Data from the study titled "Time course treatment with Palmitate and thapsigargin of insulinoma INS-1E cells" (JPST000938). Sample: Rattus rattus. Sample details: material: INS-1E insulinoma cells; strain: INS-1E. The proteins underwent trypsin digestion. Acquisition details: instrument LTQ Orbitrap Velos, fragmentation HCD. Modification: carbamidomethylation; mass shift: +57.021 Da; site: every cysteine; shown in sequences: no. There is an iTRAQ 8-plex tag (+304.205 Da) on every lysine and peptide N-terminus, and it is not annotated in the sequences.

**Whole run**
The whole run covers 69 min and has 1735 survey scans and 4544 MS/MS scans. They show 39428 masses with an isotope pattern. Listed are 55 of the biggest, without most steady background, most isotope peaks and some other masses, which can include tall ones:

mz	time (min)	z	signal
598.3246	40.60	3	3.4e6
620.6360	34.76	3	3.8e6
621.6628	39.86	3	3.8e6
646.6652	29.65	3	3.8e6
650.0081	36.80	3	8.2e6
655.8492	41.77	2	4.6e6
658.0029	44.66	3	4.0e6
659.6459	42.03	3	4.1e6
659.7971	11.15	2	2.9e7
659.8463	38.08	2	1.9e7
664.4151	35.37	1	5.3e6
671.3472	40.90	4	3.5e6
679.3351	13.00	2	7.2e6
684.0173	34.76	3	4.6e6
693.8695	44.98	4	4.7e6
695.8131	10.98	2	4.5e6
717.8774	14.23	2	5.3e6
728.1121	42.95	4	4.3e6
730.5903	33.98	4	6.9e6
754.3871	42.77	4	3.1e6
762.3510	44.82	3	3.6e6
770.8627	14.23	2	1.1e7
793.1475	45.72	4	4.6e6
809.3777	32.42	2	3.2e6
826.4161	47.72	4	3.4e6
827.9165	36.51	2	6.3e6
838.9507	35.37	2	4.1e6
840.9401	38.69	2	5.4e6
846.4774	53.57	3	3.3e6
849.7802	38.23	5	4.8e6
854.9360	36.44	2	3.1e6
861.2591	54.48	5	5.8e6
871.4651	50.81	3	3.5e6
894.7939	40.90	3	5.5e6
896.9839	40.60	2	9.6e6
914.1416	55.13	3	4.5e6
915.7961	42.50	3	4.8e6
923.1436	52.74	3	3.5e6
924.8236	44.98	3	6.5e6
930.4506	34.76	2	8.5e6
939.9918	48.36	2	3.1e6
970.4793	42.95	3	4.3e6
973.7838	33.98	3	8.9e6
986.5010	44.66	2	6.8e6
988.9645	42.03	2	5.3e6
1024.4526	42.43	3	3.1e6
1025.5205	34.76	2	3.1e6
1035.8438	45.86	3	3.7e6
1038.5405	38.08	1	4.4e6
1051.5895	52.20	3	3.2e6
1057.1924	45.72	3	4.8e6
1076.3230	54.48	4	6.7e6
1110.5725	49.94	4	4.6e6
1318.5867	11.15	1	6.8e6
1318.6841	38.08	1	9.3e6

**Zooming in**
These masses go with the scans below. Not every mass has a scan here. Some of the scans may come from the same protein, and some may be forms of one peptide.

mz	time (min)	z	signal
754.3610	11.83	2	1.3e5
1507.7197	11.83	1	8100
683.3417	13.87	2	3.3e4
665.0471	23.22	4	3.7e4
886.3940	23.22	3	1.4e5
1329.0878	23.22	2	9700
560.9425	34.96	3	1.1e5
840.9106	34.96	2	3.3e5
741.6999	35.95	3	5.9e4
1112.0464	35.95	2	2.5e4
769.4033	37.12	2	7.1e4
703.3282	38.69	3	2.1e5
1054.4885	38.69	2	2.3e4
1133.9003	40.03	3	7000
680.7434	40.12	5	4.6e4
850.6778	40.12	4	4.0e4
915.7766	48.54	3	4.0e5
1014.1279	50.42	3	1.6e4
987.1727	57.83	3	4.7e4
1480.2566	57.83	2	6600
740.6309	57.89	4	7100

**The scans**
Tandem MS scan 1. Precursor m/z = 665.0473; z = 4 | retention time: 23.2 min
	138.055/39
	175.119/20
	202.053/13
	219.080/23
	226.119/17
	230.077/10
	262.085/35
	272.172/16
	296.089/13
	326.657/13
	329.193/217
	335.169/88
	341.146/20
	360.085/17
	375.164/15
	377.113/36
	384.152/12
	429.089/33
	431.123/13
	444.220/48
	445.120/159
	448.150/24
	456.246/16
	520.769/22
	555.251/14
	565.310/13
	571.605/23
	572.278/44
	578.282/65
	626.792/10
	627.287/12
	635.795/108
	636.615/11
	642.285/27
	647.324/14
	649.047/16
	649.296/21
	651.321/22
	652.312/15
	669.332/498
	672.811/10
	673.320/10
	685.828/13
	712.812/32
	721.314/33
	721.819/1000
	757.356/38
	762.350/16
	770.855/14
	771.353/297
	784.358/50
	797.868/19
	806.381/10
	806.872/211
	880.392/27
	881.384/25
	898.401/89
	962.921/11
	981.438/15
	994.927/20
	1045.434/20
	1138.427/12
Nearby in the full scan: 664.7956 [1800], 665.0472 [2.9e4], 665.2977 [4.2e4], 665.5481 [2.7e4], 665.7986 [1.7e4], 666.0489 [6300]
Fragment ions: y1 = 175.12, internal AM(+15.99) = 219.08, internal PQ = 226.12, internal ND = 230.08, internal M(+15.99)N = 262.09, y2 = 272.17, y6-NH3++ = 326.66, y3 = 329.19, y6++ = 335.17, internal DPQ = 341.15, internal M(+15.99)ND = 377.11, y4 = 444.22, internal AM(+15.99)ND = 448.15, b5++ = 456.25, b6++ = 520.77, y5-NH3 = 555.25, y5 = 572.28, b7++ = 578.28, b8-H2O++ = 626.79, b8-NH3++ = 627.29, b8++ = 635.80, p-CH4SO++++ = 649.05, p-CH4SO++++ isotope = 649.30, y6-H2O = 651.32, y6 = 669.33, b10-H2O++ = 712.81, b10++ = 721.82, b11-H2O++ = 762.35, b11++ = 771.35, y7 = 784.36, b12-H2O++ = 797.87, b12++ = 806.87, b13++ = 880.39, y8 = 898.40, y9-CH4SO = 981.44, b15++ = 994.93, y9 = 1045.43
Shortlist:
1) SSRFEEDDGDVAM(+15.99)NDPQDGPR [very strong]
Source protein: Nuclear RNA export factor 1 (Nxf1, O88984, Rattus norvegicus)

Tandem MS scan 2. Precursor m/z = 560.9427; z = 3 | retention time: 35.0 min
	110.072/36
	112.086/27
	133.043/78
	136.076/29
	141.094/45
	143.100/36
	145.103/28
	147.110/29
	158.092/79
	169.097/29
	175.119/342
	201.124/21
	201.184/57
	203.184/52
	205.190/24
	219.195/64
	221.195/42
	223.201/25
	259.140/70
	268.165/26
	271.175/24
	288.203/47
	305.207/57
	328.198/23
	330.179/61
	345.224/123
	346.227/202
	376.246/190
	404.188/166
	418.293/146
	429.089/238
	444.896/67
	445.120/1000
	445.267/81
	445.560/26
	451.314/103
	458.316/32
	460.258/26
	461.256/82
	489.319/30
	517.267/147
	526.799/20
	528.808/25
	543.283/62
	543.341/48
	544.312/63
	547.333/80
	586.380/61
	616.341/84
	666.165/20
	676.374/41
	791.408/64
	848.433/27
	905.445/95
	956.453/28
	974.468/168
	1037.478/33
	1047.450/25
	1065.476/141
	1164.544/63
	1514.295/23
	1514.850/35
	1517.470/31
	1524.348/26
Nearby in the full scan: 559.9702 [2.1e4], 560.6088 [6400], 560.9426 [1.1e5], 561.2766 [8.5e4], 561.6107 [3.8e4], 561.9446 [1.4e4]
Fragment ions: R-NH3 immonium = 112.09, C(cam) immonium = 133.04, y1-NH3 = 158.09, y1 = 175.12, y5++ = 259.14, intact tag = 305.21, y4 = 404.19, b1 = 418.29, y5 = 517.27, b2 = 547.33, y6 = 616.34, b3 = 676.37, b4 = 791.41, b5 = 848.43, b6 = 905.45, a7 = 1037.48, b7-H2O = 1047.45, b7 = 1065.48, b8 = 1164.54
Shortlist:
1) LEEDGGCVIGGDR [very strong]
Source protein: Deubiquitinating protein VCPIP1 (Vcpip1, Q8CF97, Rattus norvegicus)

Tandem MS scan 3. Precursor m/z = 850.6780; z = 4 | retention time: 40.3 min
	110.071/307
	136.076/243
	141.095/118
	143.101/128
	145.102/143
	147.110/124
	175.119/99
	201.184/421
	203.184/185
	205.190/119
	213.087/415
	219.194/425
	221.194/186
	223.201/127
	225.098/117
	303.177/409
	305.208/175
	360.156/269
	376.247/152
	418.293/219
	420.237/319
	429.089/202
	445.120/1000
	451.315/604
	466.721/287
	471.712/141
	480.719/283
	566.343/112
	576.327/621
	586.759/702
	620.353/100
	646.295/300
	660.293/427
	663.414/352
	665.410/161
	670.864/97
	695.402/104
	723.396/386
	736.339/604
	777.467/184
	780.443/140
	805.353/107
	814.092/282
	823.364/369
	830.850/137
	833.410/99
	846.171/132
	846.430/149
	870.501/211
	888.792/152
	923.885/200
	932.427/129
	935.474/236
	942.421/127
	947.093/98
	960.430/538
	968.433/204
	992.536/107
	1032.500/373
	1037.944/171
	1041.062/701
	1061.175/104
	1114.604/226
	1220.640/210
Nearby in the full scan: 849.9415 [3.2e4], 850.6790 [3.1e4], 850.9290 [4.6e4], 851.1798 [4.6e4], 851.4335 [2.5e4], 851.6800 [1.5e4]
Fragment ions: H immonium = 110.07, internal PD = 213.09, internal SH = 225.10, intact tag = 305.21, internal PDF = 360.16, b1 = 420.24, y1 = 451.32, b7-H2O++ = 471.71, b7++ = 480.72, y2 = 566.34, b9++ = 586.76, b10++ = 660.29, y6++ = 663.41, y3 = 665.41, b5 = 736.34, y8++ = 777.47, y4 = 780.44, b6-H2O = 805.35, y16+++ = 814.09, b6 = 823.36, b13++ = 830.85, p-H2O++++ = 846.17, p-NH3++++ = 846.43, y10++ = 870.50, y18+++ = 888.79, b15++ = 923.89, a7 = 932.43, b7-H2O = 942.42, b7 = 960.43, y12++ = 992.54, b17++ = 1037.94, y13++ = 1041.06, y14++ = 1114.60, y16++ = 1220.64
Shortlist:
1) DGSGDSHPDFPEDADIDLKDVDK [very strong]
Source protein: Peptidyl-prolyl cis-trans isomerase D (Ppid, Q6DGG0, Rattus norvegicus)

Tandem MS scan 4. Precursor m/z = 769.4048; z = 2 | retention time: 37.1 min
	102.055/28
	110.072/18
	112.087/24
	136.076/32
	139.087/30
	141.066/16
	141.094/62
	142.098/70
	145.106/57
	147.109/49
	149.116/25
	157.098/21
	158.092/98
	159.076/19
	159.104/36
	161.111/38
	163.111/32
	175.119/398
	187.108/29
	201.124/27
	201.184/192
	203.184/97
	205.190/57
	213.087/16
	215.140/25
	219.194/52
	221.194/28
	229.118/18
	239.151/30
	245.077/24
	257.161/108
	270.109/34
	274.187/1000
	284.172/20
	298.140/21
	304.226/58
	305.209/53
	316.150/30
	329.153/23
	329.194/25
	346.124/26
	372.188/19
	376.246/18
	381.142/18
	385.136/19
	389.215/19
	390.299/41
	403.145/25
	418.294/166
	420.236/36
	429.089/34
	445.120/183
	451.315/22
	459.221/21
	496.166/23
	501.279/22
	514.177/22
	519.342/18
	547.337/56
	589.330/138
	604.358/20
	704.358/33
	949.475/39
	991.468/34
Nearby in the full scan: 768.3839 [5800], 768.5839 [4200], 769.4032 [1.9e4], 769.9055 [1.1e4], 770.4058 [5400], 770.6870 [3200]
Fragment ions: E immonium = 102.06, R-NH3 immonium = 112.09, internal GT-H2O = 141.07, y1-NH3 = 158.09, internal GT = 159.08, y1 = 175.12, internal LS = 201.12, internal DL = 229.12, internal ED = 245.08, y2-NH3 = 257.16, y2 = 274.19, internal DLS-H2O = 298.14, intact tag = 305.21, internal DLS = 316.15, internal TED = 346.12, y3-NH3 = 372.19, y3 = 389.22, a1 = 390.30, internal GTED = 403.15, b1 = 418.29, y4-NH3 = 459.22, a2 = 519.34, b2 = 547.34, y5 = 589.33, b3 = 604.36, y6 = 704.36, b6 = 949.48, y9 = 991.47
Shortlist:
1) LEGTEDLSDVR [very strong]
Source protein: Condensin complex subunit 2 (Ncaph, A0A8I5ZVL6, Rattus norvegicus)

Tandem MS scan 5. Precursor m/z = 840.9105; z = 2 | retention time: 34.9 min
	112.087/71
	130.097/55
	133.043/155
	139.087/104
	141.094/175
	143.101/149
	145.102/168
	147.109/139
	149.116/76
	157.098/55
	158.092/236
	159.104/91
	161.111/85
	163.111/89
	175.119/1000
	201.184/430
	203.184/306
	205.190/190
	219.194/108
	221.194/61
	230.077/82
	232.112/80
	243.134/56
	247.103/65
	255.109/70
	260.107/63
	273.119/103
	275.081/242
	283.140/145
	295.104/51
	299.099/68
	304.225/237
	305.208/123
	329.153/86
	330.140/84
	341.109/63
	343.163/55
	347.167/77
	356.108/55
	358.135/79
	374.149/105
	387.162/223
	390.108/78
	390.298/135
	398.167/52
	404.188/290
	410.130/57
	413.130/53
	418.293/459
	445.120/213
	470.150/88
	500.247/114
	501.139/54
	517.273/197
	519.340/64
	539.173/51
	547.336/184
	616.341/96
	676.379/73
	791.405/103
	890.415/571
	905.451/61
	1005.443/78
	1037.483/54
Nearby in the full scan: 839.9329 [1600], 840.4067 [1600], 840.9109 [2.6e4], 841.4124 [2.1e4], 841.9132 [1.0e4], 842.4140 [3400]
The same neutral mass as scan 2, at another charge and at about the same time. The peaks in common include scan 2's b2, b3, b4, b6, y1, y4, y5 and y6.
Fragment ions: R-NH3 immonium = 112.09, C(cam) immonium = 133.04, y1-NH3 = 158.09, y1 = 175.12, internal DGG = 230.08, internal CV-CO = 232.11, internal CV = 260.11, y2-NH3 = 273.12, internal GGC = 275.08, intact tag = 305.21, y3-H2O = 329.15, y3-NH3 = 330.14, internal IGGD = 343.16, y3 = 347.17, internal GGCV = 374.15, y4-NH3 = 387.16, internal DGGC = 390.11, a1 = 390.30, y4 = 404.19, b1 = 418.29, y5-NH3 = 500.25, y5 = 517.27, a2 = 519.34, b2 = 547.34, y6 = 616.34, b3 = 676.38, b4 = 791.41, y9 = 890.42, b6 = 905.45, y10 = 1005.44
Shortlist:
1) LEEDGGCVIGGDR [very strong]
Source protein: Deubiquitinating protein VCPIP1 (Vcpip1, Q8CF97, Rattus norvegicus)

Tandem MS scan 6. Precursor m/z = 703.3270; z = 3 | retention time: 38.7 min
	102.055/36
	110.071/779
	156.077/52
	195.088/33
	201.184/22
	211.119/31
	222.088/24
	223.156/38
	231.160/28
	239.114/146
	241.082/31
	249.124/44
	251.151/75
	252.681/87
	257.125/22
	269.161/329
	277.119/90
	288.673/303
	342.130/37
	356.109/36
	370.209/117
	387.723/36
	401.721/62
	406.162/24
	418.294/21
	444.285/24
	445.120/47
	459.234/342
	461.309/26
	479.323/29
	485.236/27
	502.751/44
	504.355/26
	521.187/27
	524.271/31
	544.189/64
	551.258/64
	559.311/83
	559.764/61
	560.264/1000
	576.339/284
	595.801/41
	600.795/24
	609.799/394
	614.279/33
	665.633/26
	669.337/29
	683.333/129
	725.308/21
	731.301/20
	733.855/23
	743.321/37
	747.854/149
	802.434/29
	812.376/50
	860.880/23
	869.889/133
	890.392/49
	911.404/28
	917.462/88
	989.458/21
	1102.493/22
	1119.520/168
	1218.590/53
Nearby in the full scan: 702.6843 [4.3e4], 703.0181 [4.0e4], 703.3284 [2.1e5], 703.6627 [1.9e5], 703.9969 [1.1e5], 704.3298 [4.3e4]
Fragment ions: E immonium = 102.06, H immonium = 110.07, internal TH-CO = 211.12, b1++ = 231.16, internal TH = 239.11, internal FE-CO = 249.12, y2-H2O = 251.15, y2 = 269.16, internal FE = 277.12, b2++ = 288.67, internal DPE = 342.13, y3 = 370.21, b4++ = 401.72, internal FEE = 406.16, b5++ = 459.23, b1 = 461.31, y4 = 485.24, b6++ = 502.75, internal FEED = 521.19, internal PEDSD = 544.19, b7-H2O++ = 551.26, b2-NH3 = 559.31, b7++ = 560.26, b2 = 576.34, b8-H2O++ = 600.80, b8++ = 609.80, y5 = 614.28, b9++ = 683.33, y6-H2O = 725.31, y6 = 743.32, b10++ = 747.85, b4 = 802.43, b11++ = 812.38, b12-H2O++ = 860.88, b12++ = 869.89, y7 = 890.39, b13-H2O++ = 911.40, b5 = 917.46, y8 = 989.46, b7-NH3 = 1102.49, b7 = 1119.52, b8 = 1218.59
Shortlist:
1) RDPEDSDVFEEDTHL [very strong]
Source protein: Podocalyxin-like 2 (Podxl2, A0A8I5Y155, Rattus norvegicus)

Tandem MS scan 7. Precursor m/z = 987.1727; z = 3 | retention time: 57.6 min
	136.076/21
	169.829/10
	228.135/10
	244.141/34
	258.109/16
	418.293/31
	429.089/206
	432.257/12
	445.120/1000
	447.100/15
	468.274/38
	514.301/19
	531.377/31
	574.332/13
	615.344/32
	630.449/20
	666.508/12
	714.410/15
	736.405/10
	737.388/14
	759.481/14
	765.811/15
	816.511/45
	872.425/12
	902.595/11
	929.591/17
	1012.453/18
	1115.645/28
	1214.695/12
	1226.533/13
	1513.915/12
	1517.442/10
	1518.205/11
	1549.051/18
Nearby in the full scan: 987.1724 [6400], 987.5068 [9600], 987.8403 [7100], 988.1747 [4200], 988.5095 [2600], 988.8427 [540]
Fragment ions: Y immonium = 136.08, y2-H2O = 244.14, b1 = 418.29, y4 = 432.26, b2 = 531.38, y6 = 574.33, b3 = 630.45, y7 = 737.39, b4 = 759.48, b5 = 816.51, b6 = 929.59, y9 = 1012.45, b8 = 1115.65, b9 = 1214.70, y11 = 1226.53
Shortlist:
1) ILVEGIGEVQEYVDVCDYAAGLSR [very strong]
Source protein: Alpha-aminoadipic semialdehyde dehydrogenase (Aldh7a1, Q64057, Rattus norvegicus)

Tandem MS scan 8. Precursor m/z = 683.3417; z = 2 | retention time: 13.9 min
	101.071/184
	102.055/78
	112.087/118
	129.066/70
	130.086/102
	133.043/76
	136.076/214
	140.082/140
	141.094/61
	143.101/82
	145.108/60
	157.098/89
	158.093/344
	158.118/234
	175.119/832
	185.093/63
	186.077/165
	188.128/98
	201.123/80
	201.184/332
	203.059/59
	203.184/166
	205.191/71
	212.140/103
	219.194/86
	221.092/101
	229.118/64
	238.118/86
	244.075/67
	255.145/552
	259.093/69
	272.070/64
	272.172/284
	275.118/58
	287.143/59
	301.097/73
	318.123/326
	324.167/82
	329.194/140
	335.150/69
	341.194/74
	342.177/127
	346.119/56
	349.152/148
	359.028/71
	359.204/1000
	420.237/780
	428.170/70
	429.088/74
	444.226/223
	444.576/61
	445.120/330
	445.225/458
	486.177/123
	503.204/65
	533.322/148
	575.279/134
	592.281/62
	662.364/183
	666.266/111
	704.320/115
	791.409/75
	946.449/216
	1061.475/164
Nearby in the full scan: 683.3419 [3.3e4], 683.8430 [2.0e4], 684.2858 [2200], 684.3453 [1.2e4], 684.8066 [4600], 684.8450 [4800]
Fragment ions: E immonium = 102.06, R-NH3 immonium = 112.09, internal SP-CO = 157.10, y1-NH3 = 158.09, y1 = 175.12, internal SP = 185.09, y2-NH3 = 255.15, internal EE = 259.09, y2 = 272.17, y3-H2O = 341.19, y3-NH3 = 342.18, internal ETD = 346.12, y3 = 359.20, b1 = 420.24, b2 = 533.32, y5 = 575.28, b3 = 662.36, y6 = 704.32, b4 = 791.41, y8 = 946.45
Shortlist:
1) DLEETDSPR [very strong]
Source protein: Rab11 family-interacting protein 3 (Rab11fip3, A0A8I6GLH8, Rattus norvegicus)

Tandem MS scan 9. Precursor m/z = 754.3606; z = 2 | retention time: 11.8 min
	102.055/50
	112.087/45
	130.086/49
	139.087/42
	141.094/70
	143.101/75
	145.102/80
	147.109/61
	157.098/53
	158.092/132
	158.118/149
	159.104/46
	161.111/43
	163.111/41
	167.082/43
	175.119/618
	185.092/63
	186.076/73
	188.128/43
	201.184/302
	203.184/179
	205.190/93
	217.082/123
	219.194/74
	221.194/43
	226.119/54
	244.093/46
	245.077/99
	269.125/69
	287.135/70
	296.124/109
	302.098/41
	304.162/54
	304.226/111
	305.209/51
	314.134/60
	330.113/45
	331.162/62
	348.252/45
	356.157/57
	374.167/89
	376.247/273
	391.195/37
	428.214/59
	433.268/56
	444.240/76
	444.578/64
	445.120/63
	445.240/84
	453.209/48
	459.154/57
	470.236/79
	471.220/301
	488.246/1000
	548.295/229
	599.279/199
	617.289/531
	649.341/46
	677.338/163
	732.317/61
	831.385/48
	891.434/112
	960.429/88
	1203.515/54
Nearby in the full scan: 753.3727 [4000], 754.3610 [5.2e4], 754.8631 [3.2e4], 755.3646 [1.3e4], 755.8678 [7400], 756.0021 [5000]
Fragment ions: E immonium = 102.06, R-NH3 immonium = 112.09, internal PS-CO = 157.10, y1-NH3 = 158.09, internal PS-H2O = 167.08, y1 = 175.12, internal PS = 185.09, internal SE = 217.08, internal DE = 245.08, y2-NH3 = 287.14, internal EPS-H2O = 296.12, internal GDE = 302.10, y2 = 304.16, intact tag = 305.21, internal EPS = 314.13, a1 = 348.25, y3-NH3 = 374.17, b1 = 376.25, y3 = 391.20, b2 = 433.27, y4-H2O = 470.24, y4-NH3 = 471.22, y4 = 488.25, b3 = 548.30, y5-H2O = 599.28, y5 = 617.29, a4 = 649.34, b4 = 677.34, y6 = 732.32, y7 = 831.39, b6 = 891.43, y8 = 960.43
Shortlist:
1) AGDEVDEPSER [very strong]
Source protein: Zinc finger protein 512 (Zfp512, A0A8I6A0X6, Rattus norvegicus)

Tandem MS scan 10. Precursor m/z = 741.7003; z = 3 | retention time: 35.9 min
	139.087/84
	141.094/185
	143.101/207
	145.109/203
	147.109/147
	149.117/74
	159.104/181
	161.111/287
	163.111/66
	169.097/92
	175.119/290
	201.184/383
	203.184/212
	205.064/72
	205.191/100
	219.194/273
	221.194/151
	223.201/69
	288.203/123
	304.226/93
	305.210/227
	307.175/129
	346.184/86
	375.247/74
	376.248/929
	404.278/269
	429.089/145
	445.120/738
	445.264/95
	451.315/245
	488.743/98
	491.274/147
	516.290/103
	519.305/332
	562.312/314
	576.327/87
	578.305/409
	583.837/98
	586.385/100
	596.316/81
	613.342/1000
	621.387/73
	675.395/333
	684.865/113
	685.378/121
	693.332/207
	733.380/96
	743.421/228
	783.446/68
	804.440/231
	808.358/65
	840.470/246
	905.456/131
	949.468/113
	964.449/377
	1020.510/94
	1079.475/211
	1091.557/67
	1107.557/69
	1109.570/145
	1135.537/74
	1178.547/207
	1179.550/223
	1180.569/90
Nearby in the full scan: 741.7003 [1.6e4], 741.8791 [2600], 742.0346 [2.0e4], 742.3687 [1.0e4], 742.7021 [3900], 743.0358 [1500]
Fragment ions: y1 = 175.12, intact tag = 305.21, y6++ = 307.18, y3 = 346.18, b2 = 491.27, y5 = 516.29, b3 = 562.31, y6-NH3 = 596.32, y6 = 613.34, b4 = 675.40, y8 = 783.45, b5 = 804.44, y9 = 840.47, b7 = 1020.51, a8 = 1107.56, b8 = 1135.54
Shortlist:
1) GEAIETDDTM(+15.99)GGIPAVNGR [very strong]
Source protein: Phosphatidylinositol 4-phosphate 5-kinase type-1 gamma (Pip5k1c, Q5I6B8, Rattus norvegicus)

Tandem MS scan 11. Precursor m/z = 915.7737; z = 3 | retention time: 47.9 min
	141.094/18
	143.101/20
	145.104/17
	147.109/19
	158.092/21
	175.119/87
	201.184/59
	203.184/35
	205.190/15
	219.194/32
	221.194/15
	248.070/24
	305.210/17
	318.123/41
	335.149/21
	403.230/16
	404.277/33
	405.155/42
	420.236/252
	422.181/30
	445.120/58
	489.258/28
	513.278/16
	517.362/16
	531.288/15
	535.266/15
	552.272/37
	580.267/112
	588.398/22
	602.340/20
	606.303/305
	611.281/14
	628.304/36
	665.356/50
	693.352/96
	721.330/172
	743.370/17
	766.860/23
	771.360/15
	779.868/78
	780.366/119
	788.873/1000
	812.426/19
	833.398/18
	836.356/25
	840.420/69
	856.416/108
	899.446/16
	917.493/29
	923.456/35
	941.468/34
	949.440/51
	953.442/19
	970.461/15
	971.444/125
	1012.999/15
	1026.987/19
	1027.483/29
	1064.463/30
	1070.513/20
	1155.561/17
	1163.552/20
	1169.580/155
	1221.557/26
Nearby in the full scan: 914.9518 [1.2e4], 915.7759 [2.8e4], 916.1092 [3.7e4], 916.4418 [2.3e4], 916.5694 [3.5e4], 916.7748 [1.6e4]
Fragment ions: y1-NH3 = 158.09, y1 = 175.12, internal SC = 248.07, intact tag = 305.21, y2-NH3 = 318.12, y2 = 335.15, y3-NH3 = 405.16, b1 = 420.24, y3 = 422.18, internal PSTAR = 513.28, y4 = 535.27, a2 = 552.27, b2 = 580.27, y5 = 606.30, internal PSTARD = 628.30, a3 = 665.36, b3 = 693.35, y6 = 721.33, y14-H2O++ = 779.87, y14-NH3++ = 780.37, y14++ = 788.87, a4 = 812.43, y7 = 836.36, b4 = 840.42, b5-H2O = 923.46, b5 = 941.47, y8 = 949.44, b15++ = 1013.00, y18++ = 1026.99, y18++ isotope = 1027.48, y9 = 1064.46, b16++ = 1070.51, y20++ = 1163.55, b7 = 1169.58
Shortlist:
1) DCIFTIDPSTARDLDDALSCR [very strong]
Source protein: DIS3-like exonuclease 2 (Dis3l2, A0A0G2K6W6, Rattus norvegicus)

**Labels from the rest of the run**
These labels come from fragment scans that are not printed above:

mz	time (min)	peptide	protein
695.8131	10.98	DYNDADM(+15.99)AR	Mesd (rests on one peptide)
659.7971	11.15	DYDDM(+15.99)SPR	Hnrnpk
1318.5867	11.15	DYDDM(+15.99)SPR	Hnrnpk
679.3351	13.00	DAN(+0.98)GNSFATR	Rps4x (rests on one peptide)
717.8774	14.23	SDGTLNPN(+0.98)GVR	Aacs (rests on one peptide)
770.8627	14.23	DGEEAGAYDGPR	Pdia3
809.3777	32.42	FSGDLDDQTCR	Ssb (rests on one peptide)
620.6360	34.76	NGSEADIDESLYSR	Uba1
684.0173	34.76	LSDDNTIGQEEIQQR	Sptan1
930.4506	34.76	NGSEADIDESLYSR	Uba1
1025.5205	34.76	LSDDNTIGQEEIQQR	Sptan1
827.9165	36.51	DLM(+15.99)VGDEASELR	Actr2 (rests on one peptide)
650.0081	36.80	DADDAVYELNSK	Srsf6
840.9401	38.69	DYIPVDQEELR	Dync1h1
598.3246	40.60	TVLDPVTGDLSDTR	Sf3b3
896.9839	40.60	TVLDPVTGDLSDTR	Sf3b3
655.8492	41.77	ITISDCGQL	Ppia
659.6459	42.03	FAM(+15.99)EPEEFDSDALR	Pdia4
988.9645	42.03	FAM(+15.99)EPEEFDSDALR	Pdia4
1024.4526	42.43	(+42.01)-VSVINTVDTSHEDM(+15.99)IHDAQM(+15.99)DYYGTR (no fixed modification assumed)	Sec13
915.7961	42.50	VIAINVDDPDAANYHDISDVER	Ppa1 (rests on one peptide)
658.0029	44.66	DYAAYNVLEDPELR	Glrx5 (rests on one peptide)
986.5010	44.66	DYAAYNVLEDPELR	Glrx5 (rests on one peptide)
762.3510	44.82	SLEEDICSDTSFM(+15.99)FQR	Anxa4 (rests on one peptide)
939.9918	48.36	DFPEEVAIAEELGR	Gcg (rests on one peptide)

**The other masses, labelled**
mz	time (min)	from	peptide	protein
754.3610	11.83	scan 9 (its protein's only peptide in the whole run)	AGDEVDEPSER	Zfp512 (rests on one peptide)
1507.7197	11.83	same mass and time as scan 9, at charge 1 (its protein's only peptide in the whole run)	AGDEVDEPSER	Zfp512 (rests on one peptide)
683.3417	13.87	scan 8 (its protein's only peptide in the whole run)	DLEETDSPR	Rab11fip3 (rests on one peptide)
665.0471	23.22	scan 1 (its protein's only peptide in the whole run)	SSRFEEDDGDVAM(+15.99)NDPQDGPR	Nxf1 (rests on one peptide)
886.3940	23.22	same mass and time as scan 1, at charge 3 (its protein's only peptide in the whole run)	SSRFEEDDGDVAM(+15.99)NDPQDGPR	Nxf1 (rests on one peptide)
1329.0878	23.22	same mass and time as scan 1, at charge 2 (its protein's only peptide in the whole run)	SSRFEEDDGDVAM(+15.99)NDPQDGPR	Nxf1 (rests on one peptide)
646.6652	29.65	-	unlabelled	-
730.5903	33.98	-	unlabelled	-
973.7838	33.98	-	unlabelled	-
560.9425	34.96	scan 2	LEEDGGCVIGGDR	Vcpip1
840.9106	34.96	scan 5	LEEDGGCVIGGDR	Vcpip1
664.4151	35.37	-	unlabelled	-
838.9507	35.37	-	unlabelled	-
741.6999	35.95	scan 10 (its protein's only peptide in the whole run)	GEAIETDDTM(+15.99)GGIPAVNGR	Pip5k1c (rests on one peptide)
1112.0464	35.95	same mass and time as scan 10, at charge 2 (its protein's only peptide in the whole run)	GEAIETDDTM(+15.99)GGIPAVNGR	Pip5k1c (rests on one peptide)
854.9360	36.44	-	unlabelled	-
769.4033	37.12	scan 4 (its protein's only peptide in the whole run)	LEGTEDLSDVR	Ncaph (rests on one peptide)
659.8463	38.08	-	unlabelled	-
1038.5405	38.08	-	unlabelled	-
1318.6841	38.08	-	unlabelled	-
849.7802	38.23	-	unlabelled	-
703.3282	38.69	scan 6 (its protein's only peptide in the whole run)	RDPEDSDVFEEDTHL	Podxl2 (rests on one peptide)
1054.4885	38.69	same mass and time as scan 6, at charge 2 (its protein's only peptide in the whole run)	RDPEDSDVFEEDTHL	Podxl2 (rests on one peptide)
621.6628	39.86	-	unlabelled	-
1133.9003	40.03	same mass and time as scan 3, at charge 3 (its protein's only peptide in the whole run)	DGSGDSHPDFPEDADIDLKDVDK	Ppid (rests on one peptide)
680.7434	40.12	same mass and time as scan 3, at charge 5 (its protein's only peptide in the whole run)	DGSGDSHPDFPEDADIDLKDVDK	Ppid (rests on one peptide)
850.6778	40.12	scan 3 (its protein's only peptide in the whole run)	DGSGDSHPDFPEDADIDLKDVDK	Ppid (rests on one peptide)
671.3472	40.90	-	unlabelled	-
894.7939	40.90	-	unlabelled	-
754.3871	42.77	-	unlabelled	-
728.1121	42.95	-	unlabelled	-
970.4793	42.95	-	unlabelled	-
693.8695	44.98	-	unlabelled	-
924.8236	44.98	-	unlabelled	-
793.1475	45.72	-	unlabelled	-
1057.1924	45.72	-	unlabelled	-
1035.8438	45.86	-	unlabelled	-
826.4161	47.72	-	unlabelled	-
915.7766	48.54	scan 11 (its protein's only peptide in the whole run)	DCIFTIDPSTARDLDDALSCR	Dis3l2 (rests on one peptide)
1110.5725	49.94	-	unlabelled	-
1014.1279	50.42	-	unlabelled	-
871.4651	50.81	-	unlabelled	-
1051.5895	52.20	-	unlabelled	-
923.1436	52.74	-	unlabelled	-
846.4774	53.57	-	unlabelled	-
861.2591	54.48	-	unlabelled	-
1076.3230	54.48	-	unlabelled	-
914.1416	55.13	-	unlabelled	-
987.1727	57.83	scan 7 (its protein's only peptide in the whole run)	ILVEGIGEVQEYVDVCDYAAGLSR	Aldh7a1 (rests on one peptide)
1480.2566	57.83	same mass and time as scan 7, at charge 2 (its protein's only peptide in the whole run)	ILVEGIGEVQEYVDVCDYAAGLSR	Aldh7a1 (rests on one peptide)
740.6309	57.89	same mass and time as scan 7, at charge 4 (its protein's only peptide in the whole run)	ILVEGIGEVQEYVDVCDYAAGLSR	Aldh7a1 (rests on one peptide)